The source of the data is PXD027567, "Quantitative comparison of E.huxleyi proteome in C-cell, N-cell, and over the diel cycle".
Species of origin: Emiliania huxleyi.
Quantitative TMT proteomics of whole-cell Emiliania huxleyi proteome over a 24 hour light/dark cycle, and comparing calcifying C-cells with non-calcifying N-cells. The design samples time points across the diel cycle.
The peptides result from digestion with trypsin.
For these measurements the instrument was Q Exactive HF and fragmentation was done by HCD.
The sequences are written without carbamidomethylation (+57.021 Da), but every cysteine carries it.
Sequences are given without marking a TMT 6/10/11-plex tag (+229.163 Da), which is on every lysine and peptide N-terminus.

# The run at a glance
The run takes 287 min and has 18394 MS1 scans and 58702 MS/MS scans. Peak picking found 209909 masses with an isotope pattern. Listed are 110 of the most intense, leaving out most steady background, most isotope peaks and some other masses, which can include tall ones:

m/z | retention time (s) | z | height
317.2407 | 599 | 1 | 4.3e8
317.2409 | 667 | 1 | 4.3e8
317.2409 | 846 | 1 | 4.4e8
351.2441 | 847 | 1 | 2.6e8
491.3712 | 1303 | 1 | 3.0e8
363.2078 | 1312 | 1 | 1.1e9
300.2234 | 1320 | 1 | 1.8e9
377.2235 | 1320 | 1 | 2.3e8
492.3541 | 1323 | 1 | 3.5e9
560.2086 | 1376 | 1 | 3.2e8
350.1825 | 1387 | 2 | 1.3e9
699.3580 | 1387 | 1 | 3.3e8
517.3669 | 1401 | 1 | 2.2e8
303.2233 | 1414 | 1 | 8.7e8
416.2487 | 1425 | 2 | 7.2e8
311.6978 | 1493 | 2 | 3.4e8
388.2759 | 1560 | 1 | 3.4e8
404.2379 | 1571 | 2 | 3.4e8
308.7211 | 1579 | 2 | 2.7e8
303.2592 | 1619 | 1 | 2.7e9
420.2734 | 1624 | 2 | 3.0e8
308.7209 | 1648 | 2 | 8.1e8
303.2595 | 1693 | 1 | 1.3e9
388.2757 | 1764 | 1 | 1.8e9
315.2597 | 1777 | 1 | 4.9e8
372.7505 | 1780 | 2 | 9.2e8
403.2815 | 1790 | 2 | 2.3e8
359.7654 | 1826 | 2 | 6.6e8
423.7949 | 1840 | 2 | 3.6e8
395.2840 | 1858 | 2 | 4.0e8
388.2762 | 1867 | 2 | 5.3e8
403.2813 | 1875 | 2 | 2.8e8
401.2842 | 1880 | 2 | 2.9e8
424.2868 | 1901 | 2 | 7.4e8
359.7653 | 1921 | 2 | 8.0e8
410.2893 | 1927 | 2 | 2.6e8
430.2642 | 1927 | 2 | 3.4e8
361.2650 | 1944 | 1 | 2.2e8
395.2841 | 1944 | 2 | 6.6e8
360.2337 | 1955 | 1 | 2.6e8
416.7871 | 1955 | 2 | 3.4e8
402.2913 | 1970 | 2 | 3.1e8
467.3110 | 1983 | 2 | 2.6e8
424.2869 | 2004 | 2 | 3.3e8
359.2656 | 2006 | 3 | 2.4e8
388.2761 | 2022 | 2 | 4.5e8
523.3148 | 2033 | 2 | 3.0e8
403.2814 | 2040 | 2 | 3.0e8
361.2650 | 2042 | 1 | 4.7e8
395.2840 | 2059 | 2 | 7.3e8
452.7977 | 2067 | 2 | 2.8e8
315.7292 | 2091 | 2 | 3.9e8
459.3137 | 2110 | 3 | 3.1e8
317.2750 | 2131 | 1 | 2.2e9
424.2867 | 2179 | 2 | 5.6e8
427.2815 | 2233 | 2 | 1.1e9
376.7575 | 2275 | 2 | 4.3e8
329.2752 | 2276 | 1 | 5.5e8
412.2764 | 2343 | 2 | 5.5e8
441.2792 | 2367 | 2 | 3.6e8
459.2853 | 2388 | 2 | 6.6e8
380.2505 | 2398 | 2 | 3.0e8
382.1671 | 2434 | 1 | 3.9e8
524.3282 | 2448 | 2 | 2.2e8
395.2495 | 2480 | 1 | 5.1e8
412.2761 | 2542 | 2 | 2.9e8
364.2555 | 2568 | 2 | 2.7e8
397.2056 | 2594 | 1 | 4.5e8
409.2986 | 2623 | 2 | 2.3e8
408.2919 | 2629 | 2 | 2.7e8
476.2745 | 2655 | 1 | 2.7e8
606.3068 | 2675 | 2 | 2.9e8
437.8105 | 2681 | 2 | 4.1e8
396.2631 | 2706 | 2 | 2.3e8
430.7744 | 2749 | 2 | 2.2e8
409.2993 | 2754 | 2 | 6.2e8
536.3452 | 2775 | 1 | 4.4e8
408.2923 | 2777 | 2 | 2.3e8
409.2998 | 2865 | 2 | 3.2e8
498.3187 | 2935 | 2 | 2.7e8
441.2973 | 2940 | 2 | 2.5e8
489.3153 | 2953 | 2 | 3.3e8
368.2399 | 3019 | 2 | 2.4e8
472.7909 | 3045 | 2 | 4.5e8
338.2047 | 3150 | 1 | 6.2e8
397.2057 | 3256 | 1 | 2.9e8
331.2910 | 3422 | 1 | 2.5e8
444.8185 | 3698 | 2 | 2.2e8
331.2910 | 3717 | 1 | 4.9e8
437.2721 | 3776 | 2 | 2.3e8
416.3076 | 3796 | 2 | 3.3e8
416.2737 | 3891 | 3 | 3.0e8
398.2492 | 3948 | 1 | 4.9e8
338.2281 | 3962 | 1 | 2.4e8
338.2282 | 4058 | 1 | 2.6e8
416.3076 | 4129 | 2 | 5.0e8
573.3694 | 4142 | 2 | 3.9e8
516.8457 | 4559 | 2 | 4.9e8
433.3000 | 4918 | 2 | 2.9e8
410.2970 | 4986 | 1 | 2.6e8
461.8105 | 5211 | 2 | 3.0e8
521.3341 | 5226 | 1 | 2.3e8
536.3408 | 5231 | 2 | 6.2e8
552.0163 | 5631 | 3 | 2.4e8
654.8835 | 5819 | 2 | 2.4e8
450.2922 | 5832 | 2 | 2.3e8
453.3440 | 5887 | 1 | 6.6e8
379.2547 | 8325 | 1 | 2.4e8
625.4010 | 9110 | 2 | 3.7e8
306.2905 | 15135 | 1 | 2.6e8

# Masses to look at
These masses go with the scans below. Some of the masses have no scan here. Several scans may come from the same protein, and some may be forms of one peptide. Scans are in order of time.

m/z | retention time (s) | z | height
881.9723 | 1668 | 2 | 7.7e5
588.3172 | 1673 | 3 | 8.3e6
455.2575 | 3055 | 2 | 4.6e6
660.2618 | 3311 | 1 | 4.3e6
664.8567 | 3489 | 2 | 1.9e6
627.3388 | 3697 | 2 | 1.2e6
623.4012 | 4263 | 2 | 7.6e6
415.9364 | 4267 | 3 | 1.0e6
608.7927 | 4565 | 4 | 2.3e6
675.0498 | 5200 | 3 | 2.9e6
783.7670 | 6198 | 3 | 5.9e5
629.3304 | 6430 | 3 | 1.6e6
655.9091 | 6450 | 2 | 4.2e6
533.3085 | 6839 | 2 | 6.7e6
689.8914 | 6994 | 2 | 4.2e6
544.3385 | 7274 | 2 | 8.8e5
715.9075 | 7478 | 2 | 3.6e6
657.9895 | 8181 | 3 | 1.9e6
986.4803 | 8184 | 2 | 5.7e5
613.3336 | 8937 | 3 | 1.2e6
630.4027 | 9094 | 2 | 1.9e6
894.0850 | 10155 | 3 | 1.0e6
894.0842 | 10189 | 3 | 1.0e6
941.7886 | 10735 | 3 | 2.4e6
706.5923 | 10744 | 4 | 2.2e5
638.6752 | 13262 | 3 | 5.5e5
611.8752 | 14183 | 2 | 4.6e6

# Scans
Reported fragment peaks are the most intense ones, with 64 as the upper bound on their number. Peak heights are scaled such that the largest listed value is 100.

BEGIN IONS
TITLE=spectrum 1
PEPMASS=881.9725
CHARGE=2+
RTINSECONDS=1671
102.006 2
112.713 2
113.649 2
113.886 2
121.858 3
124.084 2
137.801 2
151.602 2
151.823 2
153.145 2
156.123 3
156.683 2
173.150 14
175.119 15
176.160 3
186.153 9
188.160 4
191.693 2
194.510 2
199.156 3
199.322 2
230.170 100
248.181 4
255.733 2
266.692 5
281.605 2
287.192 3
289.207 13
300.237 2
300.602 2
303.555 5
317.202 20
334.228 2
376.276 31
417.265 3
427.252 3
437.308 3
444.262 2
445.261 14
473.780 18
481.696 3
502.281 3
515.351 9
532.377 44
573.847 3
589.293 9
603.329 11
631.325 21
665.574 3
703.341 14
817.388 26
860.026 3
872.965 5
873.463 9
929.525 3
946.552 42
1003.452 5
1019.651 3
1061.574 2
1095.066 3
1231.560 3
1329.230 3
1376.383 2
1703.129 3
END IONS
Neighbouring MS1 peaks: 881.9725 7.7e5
Putative peptide: SQGEADGEIDRK
Probability correct: 0.99
Peak identities: cleaved tag 230.170, a1 289.207, b1 317.202, y1 376.276, a2 417.265, b2-H2O 427.252, b2 445.261, y6 2+ 473.780, b3 502.281, y2-NH3 515.351, y2 532.377, a4 603.329, b4 631.325, b6 817.388, parent-H2O 2+ 872.965, parent-NH3 2+ 873.463, y6-NH3 929.525, y6 946.552, b8 1003.452, y7 1061.574, b10 1231.560

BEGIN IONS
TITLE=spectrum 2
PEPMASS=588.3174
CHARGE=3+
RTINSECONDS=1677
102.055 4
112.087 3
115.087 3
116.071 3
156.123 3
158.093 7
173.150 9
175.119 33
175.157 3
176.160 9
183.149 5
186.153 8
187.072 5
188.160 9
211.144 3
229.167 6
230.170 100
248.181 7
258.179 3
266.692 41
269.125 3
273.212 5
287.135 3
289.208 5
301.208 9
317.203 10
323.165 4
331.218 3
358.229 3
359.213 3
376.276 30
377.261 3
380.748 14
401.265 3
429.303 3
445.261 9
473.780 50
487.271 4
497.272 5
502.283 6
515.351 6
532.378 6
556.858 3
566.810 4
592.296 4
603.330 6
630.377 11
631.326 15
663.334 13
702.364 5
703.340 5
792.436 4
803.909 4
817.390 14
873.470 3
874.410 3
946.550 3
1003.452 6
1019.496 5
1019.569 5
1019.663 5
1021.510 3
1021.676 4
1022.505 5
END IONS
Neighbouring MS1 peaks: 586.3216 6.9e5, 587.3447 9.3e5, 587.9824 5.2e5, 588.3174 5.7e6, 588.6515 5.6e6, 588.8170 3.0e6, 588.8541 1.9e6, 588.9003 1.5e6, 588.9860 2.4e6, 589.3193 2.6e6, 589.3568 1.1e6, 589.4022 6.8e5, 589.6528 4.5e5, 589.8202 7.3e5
Same neutral mass as scan 1, in a different charge state and at about the same time. The peaks in common include that scan's b3, b4, b6, b8, y1, y2, y6 and y6 2+.
Putative peptide: SQGEADGEIDRK
Probability correct: 0.99
Peak identities: Imm-E 102.055, Imm-R-NH3 112.087, internal-GE 187.072, cleaved tag 230.170, y2-NH3 2+ 258.179, y2 2+ 266.692, a1 289.208, b1 317.203, y1 376.276, y4 2+ 380.748, b2 445.261, y6 2+ 473.780, b3 502.283, y2-NH3 515.351, y2 532.378, y8 2+ 566.810, a4 603.330, y3-NH3 630.377, b4 631.326, b5 702.364, b6 817.390, b7 874.410, y6 946.550, b8 1003.452

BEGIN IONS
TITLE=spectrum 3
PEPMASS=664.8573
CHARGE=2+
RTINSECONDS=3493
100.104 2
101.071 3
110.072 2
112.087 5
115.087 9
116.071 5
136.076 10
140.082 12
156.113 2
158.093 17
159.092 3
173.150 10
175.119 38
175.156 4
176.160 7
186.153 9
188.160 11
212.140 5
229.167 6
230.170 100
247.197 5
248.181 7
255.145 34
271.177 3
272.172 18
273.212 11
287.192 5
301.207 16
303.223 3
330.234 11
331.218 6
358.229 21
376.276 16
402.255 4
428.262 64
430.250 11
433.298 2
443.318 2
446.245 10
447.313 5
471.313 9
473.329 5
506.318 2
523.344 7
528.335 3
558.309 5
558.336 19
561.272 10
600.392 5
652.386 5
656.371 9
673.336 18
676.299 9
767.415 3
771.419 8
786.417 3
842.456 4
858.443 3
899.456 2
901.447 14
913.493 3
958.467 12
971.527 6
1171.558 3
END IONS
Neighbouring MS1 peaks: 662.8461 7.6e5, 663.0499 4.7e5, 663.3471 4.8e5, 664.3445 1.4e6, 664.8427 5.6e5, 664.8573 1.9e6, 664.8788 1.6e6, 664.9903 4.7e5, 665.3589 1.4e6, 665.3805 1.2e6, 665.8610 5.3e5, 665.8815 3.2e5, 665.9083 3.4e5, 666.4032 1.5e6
Putative peptide: AEQDLDGVPR
Probability correct: 0.99
Peak identities: Imm-Q 101.071, Imm-R-NH3 112.087, y1-NH3 158.093, y1 175.119, cleaved tag 230.170, y2-NH3 255.145, y2 272.172, a1 273.212, b1 301.207, a2 402.255, y4 428.262, b2 430.250, b3 558.309, y6 656.371, b4 673.336, b5 786.417, y8 899.456, b6 901.447, b7 958.467

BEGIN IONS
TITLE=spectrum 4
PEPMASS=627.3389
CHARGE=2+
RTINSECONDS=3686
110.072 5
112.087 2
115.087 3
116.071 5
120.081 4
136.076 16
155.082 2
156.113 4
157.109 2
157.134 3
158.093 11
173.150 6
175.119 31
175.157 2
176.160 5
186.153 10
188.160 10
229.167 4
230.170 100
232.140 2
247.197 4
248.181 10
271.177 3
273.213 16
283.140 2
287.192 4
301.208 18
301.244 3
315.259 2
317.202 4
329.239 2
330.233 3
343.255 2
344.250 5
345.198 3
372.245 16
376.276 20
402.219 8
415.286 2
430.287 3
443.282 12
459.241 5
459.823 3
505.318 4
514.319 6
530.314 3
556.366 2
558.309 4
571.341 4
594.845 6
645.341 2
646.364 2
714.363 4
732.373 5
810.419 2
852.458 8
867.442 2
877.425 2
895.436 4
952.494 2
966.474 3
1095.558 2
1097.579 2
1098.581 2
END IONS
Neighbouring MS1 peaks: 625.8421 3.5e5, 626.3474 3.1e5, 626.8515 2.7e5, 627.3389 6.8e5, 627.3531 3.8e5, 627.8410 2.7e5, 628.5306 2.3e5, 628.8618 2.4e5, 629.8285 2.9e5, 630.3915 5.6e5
Putative peptide: GDGVSSYALR
Probability correct: 0.99
Peak identities: Imm-R-NH3 112.087, Imm-Y 136.076, y1-H2O 157.109, y1-NH3 158.093, y1 175.119, cleaved tag 230.170, y2-NH3 271.177, b1 287.192, b2 402.219, b3 459.241, a4 530.314, b4 558.309, b5 645.341, b6-H2O 714.363, b6 732.373, y8 852.458, a7 867.442, b7-H2O 877.425, b7 895.436, b8 966.474

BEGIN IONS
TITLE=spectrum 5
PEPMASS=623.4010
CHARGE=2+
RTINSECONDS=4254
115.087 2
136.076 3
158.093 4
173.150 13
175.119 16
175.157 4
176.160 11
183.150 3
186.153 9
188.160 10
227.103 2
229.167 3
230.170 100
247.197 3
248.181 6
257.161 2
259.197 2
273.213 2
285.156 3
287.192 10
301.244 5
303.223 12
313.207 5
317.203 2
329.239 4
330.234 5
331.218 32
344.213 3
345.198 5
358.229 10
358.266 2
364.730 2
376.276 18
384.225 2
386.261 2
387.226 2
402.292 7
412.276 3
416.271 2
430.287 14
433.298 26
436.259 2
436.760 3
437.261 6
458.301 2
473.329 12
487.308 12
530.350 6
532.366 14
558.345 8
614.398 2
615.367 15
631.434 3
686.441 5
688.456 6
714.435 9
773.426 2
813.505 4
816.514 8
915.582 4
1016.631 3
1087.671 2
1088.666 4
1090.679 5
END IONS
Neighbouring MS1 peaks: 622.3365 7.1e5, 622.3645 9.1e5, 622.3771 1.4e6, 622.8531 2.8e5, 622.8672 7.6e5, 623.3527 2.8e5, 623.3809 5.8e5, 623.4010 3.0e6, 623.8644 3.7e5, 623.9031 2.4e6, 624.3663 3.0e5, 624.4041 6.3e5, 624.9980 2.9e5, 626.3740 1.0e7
Putative peptide: TVGAGVVGK
Probability correct: 0.99
Peak identities: cleaved tag 230.170, internal-VGAG 285.156, a1 303.223, b1 331.218, y1-H2O 358.266, y1 376.276, a2 402.292, b2-H2O 412.276, y2-NH3 416.271, b2 430.287, y2 433.298, b3 487.308, a4 530.350, y3 532.366, b4 558.345, parent-H2O 2+ 614.398, b5 615.367, y4 631.434, a6 686.441, y5 688.456, b6 714.435, b7 813.505, y7 816.514, y8 915.582

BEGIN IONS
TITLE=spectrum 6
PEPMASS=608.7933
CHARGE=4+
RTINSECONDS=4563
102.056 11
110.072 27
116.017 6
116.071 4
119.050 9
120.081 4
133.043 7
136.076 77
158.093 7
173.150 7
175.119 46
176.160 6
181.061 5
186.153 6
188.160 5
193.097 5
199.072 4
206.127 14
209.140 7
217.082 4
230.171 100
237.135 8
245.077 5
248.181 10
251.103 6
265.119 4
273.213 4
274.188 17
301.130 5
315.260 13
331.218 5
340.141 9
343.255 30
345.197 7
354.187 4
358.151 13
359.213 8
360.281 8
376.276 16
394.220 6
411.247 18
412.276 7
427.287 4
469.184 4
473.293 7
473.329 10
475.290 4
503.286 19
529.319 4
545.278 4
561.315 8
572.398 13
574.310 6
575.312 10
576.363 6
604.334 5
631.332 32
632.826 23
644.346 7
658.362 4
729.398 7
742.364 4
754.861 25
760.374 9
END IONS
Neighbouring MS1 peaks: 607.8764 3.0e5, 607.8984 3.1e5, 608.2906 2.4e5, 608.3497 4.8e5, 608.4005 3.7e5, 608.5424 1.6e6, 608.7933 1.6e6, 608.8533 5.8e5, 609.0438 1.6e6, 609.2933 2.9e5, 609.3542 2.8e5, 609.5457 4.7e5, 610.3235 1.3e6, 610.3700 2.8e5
Putative peptide: LCECKDEDYEGYHVR isolated at M+1
Probability correct: 0.99
Peak identities: Imm-E 102.056, Imm-H 110.072, Imm-C(cam) 133.043, Imm-Y 136.076, y1-NH3 158.093, y1 175.119, y3 2+ 206.127, internal-HV-CO 209.140, internal-DE-CO 217.082, cleaved tag 230.171, internal-HV 237.135, internal-DE 245.077, y2 274.188, internal-YH 301.130, a1 315.260, b1 343.255, internal-GYH 358.151, y3-NH3 394.220, y3 411.247, internal-KD 473.293, a2 475.290, b2 503.286, y4 574.310, b5 2+ 575.312, a3 604.334, y5 631.332, b6 2+ 632.826, y6-H2O 742.364, b8 2+ 754.861, y6 760.374

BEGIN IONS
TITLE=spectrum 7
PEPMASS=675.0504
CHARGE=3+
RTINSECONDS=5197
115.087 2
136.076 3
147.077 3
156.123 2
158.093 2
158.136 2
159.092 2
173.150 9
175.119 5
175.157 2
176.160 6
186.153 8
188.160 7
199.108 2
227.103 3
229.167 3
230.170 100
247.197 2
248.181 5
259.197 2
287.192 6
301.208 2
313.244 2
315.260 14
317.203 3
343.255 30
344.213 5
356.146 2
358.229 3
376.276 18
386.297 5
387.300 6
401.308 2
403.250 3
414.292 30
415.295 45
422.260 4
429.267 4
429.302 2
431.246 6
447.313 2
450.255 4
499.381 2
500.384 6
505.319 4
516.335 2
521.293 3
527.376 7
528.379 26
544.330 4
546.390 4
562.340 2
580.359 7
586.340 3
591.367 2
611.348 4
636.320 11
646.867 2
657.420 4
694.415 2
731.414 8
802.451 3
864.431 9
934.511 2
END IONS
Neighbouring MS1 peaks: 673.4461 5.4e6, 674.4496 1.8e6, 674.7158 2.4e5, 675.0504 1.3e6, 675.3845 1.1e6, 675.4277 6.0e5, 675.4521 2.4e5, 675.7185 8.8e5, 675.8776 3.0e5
Putative peptide: GYADIDKAPEEK
Probability correct: 0.99
Peak identities: Imm-Y 136.076, cleaved tag 230.170, a1 259.197, b1 287.192, y1 376.276, a2 422.260, b2 450.255, y2 505.319, b3 521.293, y6 2+ 580.359, b7 2+ 611.348, b4 636.320, b8 2+ 646.867, y8 2+ 694.415, y4 731.414, y5 802.451, b6 864.431

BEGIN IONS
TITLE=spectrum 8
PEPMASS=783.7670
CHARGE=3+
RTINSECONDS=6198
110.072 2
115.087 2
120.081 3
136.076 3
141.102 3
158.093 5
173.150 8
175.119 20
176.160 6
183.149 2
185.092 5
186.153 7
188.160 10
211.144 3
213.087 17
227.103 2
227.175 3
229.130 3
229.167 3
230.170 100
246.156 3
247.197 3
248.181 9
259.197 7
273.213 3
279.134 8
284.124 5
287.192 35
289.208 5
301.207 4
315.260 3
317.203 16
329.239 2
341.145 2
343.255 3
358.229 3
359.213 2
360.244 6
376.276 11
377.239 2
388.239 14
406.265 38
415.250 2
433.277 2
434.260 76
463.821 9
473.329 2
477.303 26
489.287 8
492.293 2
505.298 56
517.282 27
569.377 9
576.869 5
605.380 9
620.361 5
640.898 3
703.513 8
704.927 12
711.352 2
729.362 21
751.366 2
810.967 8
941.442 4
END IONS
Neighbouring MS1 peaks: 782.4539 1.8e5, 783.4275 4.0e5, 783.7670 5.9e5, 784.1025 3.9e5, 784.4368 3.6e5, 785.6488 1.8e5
Putative peptide: SAEPDPDAGAGPEKPLLAR
Probability correct: 0.99
Peak identities: y1-NH3 158.093, y1 175.119, y2-NH3 229.130, cleaved tag 230.170, y2 246.156, internal-PDA 284.124, a1 289.208, b1 317.203, internal-PDAG 341.145, a2 360.244, b2 388.239, y6 2+ 463.821, a3 489.287, b3 517.282, y5 569.377, y8 2+ 576.869, y9 2+ 605.380, y10 2+ 640.898, y12 2+ 704.927, b5-H2O 711.352, b5 729.362, y14 2+ 810.967, b7 941.442

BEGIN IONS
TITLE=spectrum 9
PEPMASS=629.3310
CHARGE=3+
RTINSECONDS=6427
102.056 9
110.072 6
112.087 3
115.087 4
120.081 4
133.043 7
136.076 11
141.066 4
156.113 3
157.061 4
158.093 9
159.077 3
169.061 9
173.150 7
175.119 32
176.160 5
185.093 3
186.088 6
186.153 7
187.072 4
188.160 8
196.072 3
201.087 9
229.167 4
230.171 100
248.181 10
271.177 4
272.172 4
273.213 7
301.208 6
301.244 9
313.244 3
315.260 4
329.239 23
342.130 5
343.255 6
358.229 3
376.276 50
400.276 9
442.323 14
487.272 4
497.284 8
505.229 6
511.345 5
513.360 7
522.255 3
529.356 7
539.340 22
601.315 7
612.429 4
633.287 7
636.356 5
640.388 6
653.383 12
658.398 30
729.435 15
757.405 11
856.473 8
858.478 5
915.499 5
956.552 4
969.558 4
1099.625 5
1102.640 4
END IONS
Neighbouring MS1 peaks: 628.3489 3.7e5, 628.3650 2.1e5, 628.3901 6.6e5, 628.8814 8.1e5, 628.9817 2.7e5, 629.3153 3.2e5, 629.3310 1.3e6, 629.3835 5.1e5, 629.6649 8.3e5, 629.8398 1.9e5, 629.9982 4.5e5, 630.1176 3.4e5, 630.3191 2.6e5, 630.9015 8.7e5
Putative peptide: VLSEAEGCSANYK
Probability correct: 0.99
Peak identities: Imm-E 102.056, Imm-C(cam) 133.043, Imm-Y 136.076, cleaved tag 230.171, a1 301.244, b1 329.239, y1 376.276, b2 442.323, b3-H2O 511.345, b3 529.356, y2 539.340, y3-NH3 636.356, b4-H2O 640.388, y3 653.383, b4 658.398, b5 729.435, b6 858.478, b7 915.499
Probable second peptide in the scan: AGENVGVLLR [z=2] - y1 175.119, b2 358.229, b3 487.272, b4 601.315, b6 757.405, b7 856.473, y9 956.552, b8 969.558

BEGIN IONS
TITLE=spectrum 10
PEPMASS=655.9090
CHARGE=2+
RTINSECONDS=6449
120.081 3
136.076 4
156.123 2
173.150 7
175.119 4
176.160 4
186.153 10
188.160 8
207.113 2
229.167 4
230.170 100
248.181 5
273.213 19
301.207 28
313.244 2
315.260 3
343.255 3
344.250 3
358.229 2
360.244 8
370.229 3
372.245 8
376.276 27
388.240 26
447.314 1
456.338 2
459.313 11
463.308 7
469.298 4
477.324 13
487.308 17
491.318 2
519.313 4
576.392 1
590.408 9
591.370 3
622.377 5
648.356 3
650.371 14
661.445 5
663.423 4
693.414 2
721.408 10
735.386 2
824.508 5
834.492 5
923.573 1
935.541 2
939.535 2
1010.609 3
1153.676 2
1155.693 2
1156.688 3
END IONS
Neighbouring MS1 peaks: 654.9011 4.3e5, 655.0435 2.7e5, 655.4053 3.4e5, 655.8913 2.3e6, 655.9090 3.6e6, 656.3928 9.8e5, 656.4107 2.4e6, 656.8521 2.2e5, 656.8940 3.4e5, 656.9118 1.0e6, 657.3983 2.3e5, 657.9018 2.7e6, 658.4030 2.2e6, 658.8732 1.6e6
Putative peptide: ASVYALTK
Probability correct: 0.99
Peak identities: Imm-Y 136.076, cleaved tag 230.170, a1 273.213, b1 301.207, a2 360.244, b2-H2O 370.229, y1 376.276, b2 388.240, a3 459.313, b3-H2O 469.298, y2 477.324, b3 487.308, y3 590.408, a4 622.377, b4 650.371, y4 661.445, a5 693.414, b5 721.408, y5 824.508, b6 834.492, y6 923.573, b7 935.541, y7 1010.609
Probable second peptide in the scan: AAFESLSK [z=2] - b2 372.245, y2 463.308, b3 519.313, y3 576.392, b4 648.356, y4 663.423, b5 735.386, y6 939.535

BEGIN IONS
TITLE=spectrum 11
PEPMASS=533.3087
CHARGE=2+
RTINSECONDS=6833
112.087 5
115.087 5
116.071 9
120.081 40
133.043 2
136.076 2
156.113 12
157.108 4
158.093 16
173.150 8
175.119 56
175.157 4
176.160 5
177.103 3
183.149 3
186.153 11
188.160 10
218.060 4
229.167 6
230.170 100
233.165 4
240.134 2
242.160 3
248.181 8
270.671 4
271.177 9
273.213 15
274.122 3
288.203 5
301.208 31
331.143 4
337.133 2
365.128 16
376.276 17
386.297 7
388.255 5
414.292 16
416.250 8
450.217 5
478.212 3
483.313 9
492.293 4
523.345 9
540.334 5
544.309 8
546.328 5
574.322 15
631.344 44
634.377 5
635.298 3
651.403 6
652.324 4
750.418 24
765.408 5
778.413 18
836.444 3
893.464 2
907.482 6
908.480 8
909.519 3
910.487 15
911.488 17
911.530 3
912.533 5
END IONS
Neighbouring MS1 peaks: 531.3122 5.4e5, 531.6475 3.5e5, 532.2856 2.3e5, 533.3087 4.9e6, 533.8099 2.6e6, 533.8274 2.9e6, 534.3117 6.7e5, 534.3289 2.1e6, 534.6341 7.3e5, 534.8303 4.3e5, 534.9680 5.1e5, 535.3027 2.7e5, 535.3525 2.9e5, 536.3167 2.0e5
Putative peptide: ALCGFIR
Probability correct: 0.99
Peak identities: Imm-R-NH3 112.087, Imm-F 120.081, Imm-C(cam) 133.043, y1-H2O 157.108, y1-NH3 158.093, y1 175.119, internal-CG 218.060, cleaved tag 230.170, y2-NH3 271.177, a1 273.213, internal-LC 274.122, y2 288.203, b1 301.208, internal-LCG 331.143, internal-CGF 365.128, a2 386.297, b2 414.292, internal-LCGF 478.212, y4 492.293, a3 546.328, b3 574.322, b4 631.344, y5-NH3 635.298, y5 652.324, a5 750.418, y6 765.408, b5 778.413

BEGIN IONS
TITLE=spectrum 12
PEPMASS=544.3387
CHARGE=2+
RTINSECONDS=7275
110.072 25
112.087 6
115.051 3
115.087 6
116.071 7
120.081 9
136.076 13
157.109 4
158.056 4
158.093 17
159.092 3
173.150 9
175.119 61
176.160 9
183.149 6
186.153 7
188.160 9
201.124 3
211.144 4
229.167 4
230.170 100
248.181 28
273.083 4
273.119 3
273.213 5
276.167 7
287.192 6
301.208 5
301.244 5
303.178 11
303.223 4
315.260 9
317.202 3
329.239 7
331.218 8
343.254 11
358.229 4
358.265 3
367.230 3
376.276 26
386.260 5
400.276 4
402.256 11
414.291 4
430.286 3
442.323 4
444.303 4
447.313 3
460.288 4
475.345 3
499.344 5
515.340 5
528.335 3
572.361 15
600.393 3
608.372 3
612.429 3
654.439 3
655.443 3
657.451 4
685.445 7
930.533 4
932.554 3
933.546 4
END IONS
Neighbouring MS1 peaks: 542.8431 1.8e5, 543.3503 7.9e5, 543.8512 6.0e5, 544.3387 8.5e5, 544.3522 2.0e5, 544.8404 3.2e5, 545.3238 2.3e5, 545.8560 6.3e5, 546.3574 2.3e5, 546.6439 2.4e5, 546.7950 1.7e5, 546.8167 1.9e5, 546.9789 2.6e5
Putative peptide: TALGLLDR
Probability correct: 0.80
Peak identities: Imm-R-NH3 112.087, y1-H2O 157.109, y1-NH3 158.093, y1 175.119, cleaved tag 230.170, y2-NH3 273.119, a1 303.223, b1 331.218, b2 402.256, b3 515.340, b4 572.361, a5 657.451, b5 685.445

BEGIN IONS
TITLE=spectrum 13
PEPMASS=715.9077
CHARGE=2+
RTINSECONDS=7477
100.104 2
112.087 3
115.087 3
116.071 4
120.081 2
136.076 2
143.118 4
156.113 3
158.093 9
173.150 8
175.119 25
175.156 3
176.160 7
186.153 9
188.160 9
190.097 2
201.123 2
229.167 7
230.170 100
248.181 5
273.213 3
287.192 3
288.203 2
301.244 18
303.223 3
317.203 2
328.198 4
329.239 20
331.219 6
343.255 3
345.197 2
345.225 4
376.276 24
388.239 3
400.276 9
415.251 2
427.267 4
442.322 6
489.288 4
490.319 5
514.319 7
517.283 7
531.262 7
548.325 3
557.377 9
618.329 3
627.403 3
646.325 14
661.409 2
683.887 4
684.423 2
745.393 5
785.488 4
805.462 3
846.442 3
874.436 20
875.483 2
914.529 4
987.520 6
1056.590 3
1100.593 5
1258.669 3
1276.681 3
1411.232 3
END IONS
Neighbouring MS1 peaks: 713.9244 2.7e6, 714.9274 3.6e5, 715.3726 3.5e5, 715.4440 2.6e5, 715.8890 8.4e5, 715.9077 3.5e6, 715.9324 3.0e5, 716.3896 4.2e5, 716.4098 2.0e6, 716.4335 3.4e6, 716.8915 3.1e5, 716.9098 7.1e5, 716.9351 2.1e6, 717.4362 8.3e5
Putative peptide: TGEEVEIVGLR
Probability correct: 0.99
Peak identities: Imm-R-NH3 112.087, y1-NH3 158.093, y1 175.119, cleaved tag 230.170, y2 288.203, a1 303.223, y3-NH3 328.198, b1 331.219, y3 345.225, b2 388.239, y4-NH3 427.267, a3 489.288, b3 517.283, y5 557.377, a4 618.329, b4 646.325, b5 745.393, y7 785.488, a6 846.442, b6 874.436, y8 914.529, b7 987.520, y10 1100.593

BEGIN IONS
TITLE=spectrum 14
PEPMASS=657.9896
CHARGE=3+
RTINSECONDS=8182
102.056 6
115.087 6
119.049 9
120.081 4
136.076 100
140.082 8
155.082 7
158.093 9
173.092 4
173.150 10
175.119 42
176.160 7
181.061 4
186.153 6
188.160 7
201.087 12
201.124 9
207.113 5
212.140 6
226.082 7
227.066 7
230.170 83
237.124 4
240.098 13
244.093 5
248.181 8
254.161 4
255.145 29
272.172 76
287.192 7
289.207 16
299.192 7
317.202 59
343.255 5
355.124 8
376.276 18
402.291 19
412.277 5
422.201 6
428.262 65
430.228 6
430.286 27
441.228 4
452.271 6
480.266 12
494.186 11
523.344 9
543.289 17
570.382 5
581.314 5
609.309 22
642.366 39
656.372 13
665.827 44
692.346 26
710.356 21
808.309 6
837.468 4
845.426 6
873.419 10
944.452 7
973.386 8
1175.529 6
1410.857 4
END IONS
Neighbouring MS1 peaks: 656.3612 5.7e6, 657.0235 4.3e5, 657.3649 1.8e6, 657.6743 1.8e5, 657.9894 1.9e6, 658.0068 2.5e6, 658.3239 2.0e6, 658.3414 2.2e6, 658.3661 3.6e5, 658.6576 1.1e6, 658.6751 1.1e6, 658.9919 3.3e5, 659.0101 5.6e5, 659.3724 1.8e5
Against scan 3, the neutral mass is about 643.25 Da heavier. The peaks in common include that scan's y1, y2, y4 and y6. Shifted by that mass: scan 3's b1 to 944.452 (b6 here).
Putative peptide: SYETYAEQDLDGVPR
Probability correct: 0.99
Peak identities: Imm-E 102.056, Imm-Y 136.076, y1-NH3 158.093, internal-AE-CO 173.092, y1 175.119, internal-AE 201.087, cleaved tag 230.170, internal-QD 244.093, y2-H2O 254.161, y2-NH3 255.145, y2 272.172, a1 289.207, b1 317.202, y4 428.262, y8-H2O 2+ 441.228, a2 452.271, b2 480.266, y5 543.289, a3 581.314, b3 609.309, y6 656.372, b4-H2O 692.346, b4 710.356, a5 845.426, b5 873.419, b6 944.452

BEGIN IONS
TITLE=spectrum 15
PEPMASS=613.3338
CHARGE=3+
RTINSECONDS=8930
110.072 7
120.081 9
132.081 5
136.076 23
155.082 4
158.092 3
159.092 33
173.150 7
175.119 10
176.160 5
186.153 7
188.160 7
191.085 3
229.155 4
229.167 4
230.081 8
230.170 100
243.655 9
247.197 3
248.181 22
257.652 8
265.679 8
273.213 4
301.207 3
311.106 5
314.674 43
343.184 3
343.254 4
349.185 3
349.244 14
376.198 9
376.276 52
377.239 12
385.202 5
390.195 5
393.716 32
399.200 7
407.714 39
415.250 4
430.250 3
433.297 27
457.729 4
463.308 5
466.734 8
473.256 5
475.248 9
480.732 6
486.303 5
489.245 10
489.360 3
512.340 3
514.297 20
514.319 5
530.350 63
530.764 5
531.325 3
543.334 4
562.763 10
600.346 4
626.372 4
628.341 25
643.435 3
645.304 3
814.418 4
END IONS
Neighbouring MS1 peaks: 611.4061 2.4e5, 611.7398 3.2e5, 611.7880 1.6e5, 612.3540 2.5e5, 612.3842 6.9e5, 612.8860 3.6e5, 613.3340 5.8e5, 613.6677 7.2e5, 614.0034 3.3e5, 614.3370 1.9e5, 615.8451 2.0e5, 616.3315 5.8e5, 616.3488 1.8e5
Putative peptide: FHNWYM(+15.99)ALPGK
Probability correct: 0.99
Peak identities: Imm-H 110.072, Imm-F 120.081, Imm-Y 136.076, internal-PG 155.082, Imm-W 159.092, cleaved tag 230.170, b2 2+ 257.652, y3 2+ 265.679, internal-YM(+15.99) 311.106, b3 2+ 314.674, a1 349.244, y1 376.276, b1 377.239, b4-NH3 2+ 399.200, b4 2+ 407.714, y2 433.297, b5-NH3 2+ 480.732, a2 486.303, b5 2+ 489.245, y3-H2O 512.340, b2 514.297, y3 530.350, b6 2+ 562.763, a3 600.346, b3 628.341, y4 643.435, b4 814.418

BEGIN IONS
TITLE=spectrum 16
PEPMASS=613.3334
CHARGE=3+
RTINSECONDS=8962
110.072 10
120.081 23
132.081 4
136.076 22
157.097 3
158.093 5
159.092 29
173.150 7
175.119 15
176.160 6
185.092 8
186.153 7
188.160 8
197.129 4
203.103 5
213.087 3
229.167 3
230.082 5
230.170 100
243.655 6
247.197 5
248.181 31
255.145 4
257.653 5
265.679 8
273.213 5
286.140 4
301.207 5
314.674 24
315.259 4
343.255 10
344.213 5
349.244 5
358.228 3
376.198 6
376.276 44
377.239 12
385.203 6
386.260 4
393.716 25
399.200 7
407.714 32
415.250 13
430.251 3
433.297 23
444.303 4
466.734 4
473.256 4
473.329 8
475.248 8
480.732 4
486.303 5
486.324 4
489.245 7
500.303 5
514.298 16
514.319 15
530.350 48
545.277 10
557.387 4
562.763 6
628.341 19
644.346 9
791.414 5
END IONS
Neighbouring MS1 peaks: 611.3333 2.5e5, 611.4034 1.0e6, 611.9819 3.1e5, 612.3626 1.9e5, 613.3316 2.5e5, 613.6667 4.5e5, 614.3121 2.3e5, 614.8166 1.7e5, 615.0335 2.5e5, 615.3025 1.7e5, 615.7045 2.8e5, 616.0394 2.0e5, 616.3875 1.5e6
The same precursor as scan 15. Shared peaks include that scan's b3 2+, b4 2+, b5 2+, b6 2+, y1, y2, y3 and y3 2+.
Putative peptide: FHNWYM(+15.99)ALPGK
Probability correct: 0.99
Peak identities: Imm-H 110.072, Imm-F 120.081, Imm-Y 136.076, Imm-W 159.092, cleaved tag 230.170, b2 2+ 257.653, y3 2+ 265.679, b3 2+ 314.674, a1 349.244, y1 376.276, b1 377.239, b4-NH3 2+ 399.200, b4 2+ 407.714, y2 433.297, b5-NH3 2+ 480.732, a2 486.303, b5 2+ 489.245, b2 514.298, y3 530.350, b6 2+ 562.763, b3 628.341

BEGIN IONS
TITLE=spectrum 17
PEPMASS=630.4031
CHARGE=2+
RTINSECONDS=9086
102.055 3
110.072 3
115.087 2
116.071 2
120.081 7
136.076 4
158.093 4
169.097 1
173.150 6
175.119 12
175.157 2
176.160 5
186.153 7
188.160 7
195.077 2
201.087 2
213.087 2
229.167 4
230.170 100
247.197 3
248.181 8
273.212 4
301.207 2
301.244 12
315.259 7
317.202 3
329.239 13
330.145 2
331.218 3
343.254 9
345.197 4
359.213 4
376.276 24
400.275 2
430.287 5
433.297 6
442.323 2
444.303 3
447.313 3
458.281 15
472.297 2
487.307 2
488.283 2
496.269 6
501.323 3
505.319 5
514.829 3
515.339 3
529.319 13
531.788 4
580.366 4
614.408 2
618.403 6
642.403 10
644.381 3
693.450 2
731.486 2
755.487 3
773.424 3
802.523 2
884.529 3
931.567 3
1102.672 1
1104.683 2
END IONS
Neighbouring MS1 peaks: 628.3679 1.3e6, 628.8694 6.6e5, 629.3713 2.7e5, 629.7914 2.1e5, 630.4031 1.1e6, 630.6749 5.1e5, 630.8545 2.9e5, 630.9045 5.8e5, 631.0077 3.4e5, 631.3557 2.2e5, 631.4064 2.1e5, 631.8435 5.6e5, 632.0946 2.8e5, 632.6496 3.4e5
Putative peptide: VEALLEK
Probability correct: 0.99
Peak identities: Imm-E 102.055, cleaved tag 230.170, a1 301.244, b1 329.239, y1 376.276, a2 430.287, b2 458.281, y2-H2O 487.307, a3 501.323, y2 505.319, b3 529.319, a4 614.408, y3 618.403, b4 642.403, y4 731.486, b5 755.487, y5 802.523, b6 884.529, y6 931.567

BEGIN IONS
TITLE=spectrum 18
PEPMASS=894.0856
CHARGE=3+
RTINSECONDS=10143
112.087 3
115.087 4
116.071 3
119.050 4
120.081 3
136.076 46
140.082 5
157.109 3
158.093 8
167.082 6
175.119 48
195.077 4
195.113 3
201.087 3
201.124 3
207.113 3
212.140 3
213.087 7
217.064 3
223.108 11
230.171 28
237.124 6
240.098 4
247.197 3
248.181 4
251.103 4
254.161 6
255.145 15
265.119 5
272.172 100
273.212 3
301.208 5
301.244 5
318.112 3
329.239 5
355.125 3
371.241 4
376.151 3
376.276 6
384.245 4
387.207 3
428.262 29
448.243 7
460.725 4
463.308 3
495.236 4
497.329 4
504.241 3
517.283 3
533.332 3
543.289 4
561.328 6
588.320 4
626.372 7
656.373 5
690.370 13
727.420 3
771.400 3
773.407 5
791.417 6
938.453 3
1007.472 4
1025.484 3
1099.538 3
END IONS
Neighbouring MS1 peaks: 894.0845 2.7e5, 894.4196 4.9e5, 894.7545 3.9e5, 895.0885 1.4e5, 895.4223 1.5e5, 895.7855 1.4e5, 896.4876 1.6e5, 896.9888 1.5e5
Compared with scan 14, this peptide measures about 708.29 Da heavier. Recurring here: that scan's y1, y2, y4, y5 and y6. Shifted by that mass: that scan's b1 to 1025.484 (b7 here).
Putative peptide: AM(+15.99)LETM(+15.99)SYETYAEQDLDGVPR
Probability correct: 0.99
Peak identities: Imm-R-NH3 112.087, Imm-Y 136.076, y1-H2O 157.109, y1-NH3 158.093, y1 175.119, internal-AE 201.087, internal-SY-CO 223.108, cleaved tag 230.171, internal-TY-CO 237.124, internal-SY 251.103, y2-H2O 254.161, y2-NH3 255.145, internal-TY 265.119, y2 272.172, a1 273.212, b1 301.208, y3 371.241, b2-CH4SO 384.245, y4 428.262, b2 448.243, b3-CH4SO 497.329, a3 533.332, y5 543.289, b3 561.328, b4-CH4SO 626.372, y6 656.373, b4 690.370, b5-CH4SO 727.420, y7 771.400, b5-H2O 773.407, b5 791.417, b6 938.453, b7-H2O 1007.472, b7 1025.484, y10 1099.538

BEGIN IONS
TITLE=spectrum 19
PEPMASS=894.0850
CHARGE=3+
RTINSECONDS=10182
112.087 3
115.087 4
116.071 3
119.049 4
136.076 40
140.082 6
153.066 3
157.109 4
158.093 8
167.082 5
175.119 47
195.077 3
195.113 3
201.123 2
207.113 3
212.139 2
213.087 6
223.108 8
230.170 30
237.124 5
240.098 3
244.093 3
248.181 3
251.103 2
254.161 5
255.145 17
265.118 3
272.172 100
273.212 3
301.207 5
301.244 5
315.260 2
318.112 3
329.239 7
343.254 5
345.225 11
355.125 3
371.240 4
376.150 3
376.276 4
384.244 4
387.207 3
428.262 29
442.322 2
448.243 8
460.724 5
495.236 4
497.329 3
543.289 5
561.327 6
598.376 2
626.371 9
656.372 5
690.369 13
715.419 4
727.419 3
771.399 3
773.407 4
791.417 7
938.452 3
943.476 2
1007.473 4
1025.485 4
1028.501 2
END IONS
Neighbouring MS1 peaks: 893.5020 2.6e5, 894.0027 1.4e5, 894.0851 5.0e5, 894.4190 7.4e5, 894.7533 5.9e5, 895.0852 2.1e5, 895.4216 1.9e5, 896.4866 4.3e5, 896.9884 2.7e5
The same precursor as scan 18. Shared peaks include scan 18's b7, y1, y2, y3, y4, y5, y6 and y7.
Putative peptide: AM(+15.99)LETM(+15.99)SYETYAEQDLDGVPR
Probability correct: 0.99
Peak identities: Imm-R-NH3 112.087, Imm-Y 136.076, y1-H2O 157.109, y1-NH3 158.093, y1 175.119, internal-SY-CO 223.108, cleaved tag 230.170, internal-TY-CO 237.124, internal-QD 244.093, internal-SY 251.103, y2-H2O 254.161, y2-NH3 255.145, internal-TY 265.118, y2 272.172, a1 273.212, b1 301.207, y3 371.240, b2-CH4SO 384.244, y4 428.262, b2 448.243, b3-CH4SO 497.329, y5 543.289, b3 561.327, b4-CH4SO 626.371, y6 656.372, b4 690.369, b5-CH4SO 727.419, y7 771.399, b5-H2O 773.407, b5 791.417, b6 938.452, b7-H2O 1007.473, b7 1025.485, y9 1028.501

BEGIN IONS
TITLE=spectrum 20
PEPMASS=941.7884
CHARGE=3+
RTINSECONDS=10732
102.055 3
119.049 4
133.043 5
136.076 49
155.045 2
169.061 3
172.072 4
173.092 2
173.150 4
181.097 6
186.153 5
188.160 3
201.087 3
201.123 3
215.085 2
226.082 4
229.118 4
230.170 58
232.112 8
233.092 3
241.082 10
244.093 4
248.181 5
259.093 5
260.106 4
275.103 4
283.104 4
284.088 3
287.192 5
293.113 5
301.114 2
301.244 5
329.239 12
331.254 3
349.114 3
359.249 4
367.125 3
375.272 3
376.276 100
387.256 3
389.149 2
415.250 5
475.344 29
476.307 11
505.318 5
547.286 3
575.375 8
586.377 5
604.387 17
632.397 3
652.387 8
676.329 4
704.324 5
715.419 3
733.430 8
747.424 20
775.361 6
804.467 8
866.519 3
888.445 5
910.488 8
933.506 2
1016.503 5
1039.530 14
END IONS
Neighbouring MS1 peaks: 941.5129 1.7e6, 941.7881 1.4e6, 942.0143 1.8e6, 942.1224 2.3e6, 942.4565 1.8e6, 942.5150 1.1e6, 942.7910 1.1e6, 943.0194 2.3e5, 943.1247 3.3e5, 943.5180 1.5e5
Putative peptide: VFVGDYEYCVEEGNEAEEVK
Probability correct: 0.99
Peak identities: Imm-E 102.055, Imm-C(cam) 133.043, Imm-Y 136.076, internal-GN 172.072, internal-EA-CO 173.092, internal-EA 201.087, internal-VE-CO 201.123, internal-NE-H2O 226.082, internal-VE 229.118, cleaved tag 230.170, internal-CV-CO 232.112, internal-EE-H2O 241.082, internal-NE 244.093, internal-EE 259.093, internal-CV 260.106, internal-YE-H2O 275.103, internal-EGN-H2O 283.104, internal-YE 293.113, internal-EGN 301.114, a1 301.244, b1 329.239, y1-NH3 359.249, y1 376.276, internal-CVE 389.149, y2 475.344, b2 476.307, b3 575.375, y3-H2O 586.377, y3 604.387, b4 632.397, y4-H2O 715.419, y4 733.430, b5 747.424, y5 804.467, b6 910.488, y6 933.506, b7 1039.530

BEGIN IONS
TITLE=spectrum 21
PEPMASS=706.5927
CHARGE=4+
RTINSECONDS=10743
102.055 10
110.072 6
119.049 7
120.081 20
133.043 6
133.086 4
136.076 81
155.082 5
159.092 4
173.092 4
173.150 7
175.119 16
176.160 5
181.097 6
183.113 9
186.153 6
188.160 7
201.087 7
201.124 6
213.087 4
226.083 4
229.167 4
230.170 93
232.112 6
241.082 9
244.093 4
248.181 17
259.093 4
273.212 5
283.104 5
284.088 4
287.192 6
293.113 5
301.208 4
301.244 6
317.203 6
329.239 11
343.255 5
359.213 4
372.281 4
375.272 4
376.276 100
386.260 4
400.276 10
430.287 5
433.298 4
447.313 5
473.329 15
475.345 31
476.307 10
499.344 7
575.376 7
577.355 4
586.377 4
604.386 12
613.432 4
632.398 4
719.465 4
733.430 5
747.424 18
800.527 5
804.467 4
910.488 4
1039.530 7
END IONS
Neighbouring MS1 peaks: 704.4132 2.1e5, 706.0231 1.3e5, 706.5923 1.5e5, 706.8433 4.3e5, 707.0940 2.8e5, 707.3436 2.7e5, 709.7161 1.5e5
The same neutral mass as scan 20, in a different charge state and at about the same time. Recurring here: that scan's b5, b6, b7, y1, y2, y3, y4 and y5.
Putative peptide: VFVGDYEYCVEEGNEAEEVK
Probability correct: 0.99
Peak identities: Imm-E 102.055, Imm-F 120.081, Imm-C(cam) 133.043, Imm-Y 136.076, internal-EA-CO 173.092, internal-EA 201.087, internal-NE-H2O 226.083, cleaved tag 230.170, internal-EE-H2O 241.082, internal-NE 244.093, internal-EE 259.093, internal-YE 293.113, a1 301.244, b1 329.239, y1 376.276, y2 475.345, b2 476.307, b3 575.376, y3-H2O 586.377, y3 604.386, b4 632.398, y4 733.430, b5 747.424, y5 804.467, b6 910.488, b7 1039.530

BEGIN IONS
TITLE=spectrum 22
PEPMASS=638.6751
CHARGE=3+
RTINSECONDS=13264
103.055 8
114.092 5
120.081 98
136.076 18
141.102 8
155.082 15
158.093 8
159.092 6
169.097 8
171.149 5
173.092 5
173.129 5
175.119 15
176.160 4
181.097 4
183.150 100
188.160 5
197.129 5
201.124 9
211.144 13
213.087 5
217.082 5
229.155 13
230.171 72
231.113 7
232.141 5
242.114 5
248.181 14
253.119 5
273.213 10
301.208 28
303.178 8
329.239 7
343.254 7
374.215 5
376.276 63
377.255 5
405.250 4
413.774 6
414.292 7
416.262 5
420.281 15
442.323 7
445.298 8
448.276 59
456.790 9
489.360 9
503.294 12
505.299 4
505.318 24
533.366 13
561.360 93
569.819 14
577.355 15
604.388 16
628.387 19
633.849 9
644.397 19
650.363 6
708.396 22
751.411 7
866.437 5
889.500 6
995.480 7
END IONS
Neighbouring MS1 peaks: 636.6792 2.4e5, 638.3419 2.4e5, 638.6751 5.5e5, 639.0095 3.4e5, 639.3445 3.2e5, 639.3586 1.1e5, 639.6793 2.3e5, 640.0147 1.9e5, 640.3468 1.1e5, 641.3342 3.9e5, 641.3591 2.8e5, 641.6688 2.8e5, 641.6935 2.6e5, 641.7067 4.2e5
Putative peptide: AFLM(+15.99)PIEDTFSIAGR isolated at M+1
Probability correct: 0.99
Peak identities: Imm-F 120.081, y1-NH3 158.093, internal-SI-CO 173.129, y1 175.119, internal-PI-CO 183.150, internal-SI 201.124, internal-PI 211.144, internal-DT 217.082, cleaved tag 230.171, y2 232.141, a1 273.213, b1 301.208, y3 303.178, y4 416.262, a2 420.281, b2 448.276, y5 503.294, a3 533.366, b3 561.360, b4-CH4SO 644.397, y6 650.363, b4 708.396, y7 751.411, y8 866.437, y9 995.480

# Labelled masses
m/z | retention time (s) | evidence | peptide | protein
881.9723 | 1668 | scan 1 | SQGEADGEIDRK | 40S ribosomal protein S21 (R1BPS5)
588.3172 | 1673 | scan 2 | SQGEADGEIDRK | 40S ribosomal protein S21 (R1BPS5)
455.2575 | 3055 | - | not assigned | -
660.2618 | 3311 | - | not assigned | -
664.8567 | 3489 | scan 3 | AEQDLDGVPR | Malonyl-CoA:ACP transacylase (MAT) domain-containing protein (A0A6V2SLW3)
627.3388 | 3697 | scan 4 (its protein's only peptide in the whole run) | GDGVSSYALR | SET domain-containing protein (A0A7S3SDH6) (rests on one peptide)
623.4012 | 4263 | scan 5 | TVGAGVVGK | Elongation factor Tu (A0A7S3T9E4)
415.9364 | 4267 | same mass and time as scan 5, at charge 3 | TVGAGVVGK | Elongation factor Tu (A0A7S3T9E4)
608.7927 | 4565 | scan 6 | LCECKDEDYEGYHVR isolated at M+1 | Malonyl-CoA:ACP transacylase (MAT) domain-containing protein (A0A6V2SLW3)
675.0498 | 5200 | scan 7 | GYADIDKAPEEK | Elongation factor Tu (A0A7S3T9E4)
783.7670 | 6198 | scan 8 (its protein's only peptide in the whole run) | SAEPDPDAGAGPEKPLLAR | Methionine synthase reductase (R1F7T8) (rests on one peptide)
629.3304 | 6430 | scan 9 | VLSEAEGCSANYK | Elongation factor Tu (A0A7S3T9E4)
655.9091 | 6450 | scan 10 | ASVYALTK | Elongation factor Tu (A0A7S3T9E4)
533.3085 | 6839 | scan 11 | ALCGFIR | 40S ribosomal protein S21 (R1BPS5)
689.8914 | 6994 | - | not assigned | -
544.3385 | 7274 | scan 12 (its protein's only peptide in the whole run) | TALGLLDR (uncertain) | Pentacotripeptide-repeat region of PRORP domain-containing protein (R1EI00), if the peptide is right (rests on one peptide)
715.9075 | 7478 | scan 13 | TGEEVEIVGLR | Elongation factor Tu (A0A7S3T9E4)
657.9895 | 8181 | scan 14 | SYETYAEQDLDGVPR | Malonyl-CoA:ACP transacylase (MAT) domain-containing protein (A0A6V2SLW3)
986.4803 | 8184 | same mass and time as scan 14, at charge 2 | SYETYAEQDLDGVPR | Malonyl-CoA:ACP transacylase (MAT) domain-containing protein (A0A6V2SLW3)
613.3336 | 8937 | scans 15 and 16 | FHNWYM(+15.99)ALPGK | Malonyl-CoA:ACP transacylase (MAT) domain-containing protein (A0A6V2SLW3)
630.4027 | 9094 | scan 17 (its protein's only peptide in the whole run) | VEALLEK | Selenoprotein F/M domain-containing protein (R1EII4) (rests on one peptide)
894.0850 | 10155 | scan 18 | AM(+15.99)LETM(+15.99)SYETYAEQDLDGVPR | Malonyl-CoA:ACP transacylase (MAT) domain-containing protein (A0A6V2SLW3)
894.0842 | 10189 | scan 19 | AM(+15.99)LETM(+15.99)SYETYAEQDLDGVPR | Malonyl-CoA:ACP transacylase (MAT) domain-containing protein (A0A6V2SLW3)
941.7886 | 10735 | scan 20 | VFVGDYEYCVEEGNEAEEVK | Malonyl-CoA:ACP transacylase (MAT) domain-containing protein (A0A6V2SLW3)
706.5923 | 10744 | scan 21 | VFVGDYEYCVEEGNEAEEVK | Malonyl-CoA:ACP transacylase (MAT) domain-containing protein (A0A6V2SLW3)
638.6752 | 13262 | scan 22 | AFLM(+15.99)PIEDTFSIAGR isolated at M+1 | Elongation factor Tu (A0A7S3T9E4)
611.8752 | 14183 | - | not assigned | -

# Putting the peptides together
- Scans 1, 2 and 11: 2 peptides of 40S ribosomal protein S21 (EMIHUDRAFT_76734, R1BPS5). These scans cover residues 53-71 of its 86 residues.
- Scans 3, 6, 14, 15, 16, 18, 19, 20 and 21: 6 peptides of Malonyl-CoA:ACP transacylase (MAT) domain-containing protein (EHUX00137_LOCUS24802, A0A6V2SLW3). These scans cover residues 43-109 of its 195 residues.
- Scans 5, 7, 9, 10, 13 and 22: 6 peptides of Elongation factor Tu (EHUX00137_LOCUS33847, A0A7S3T9E4). These scans cover residues 65-89, 244-258, 273-283, 341-348 and 417-425 of its 429 residues.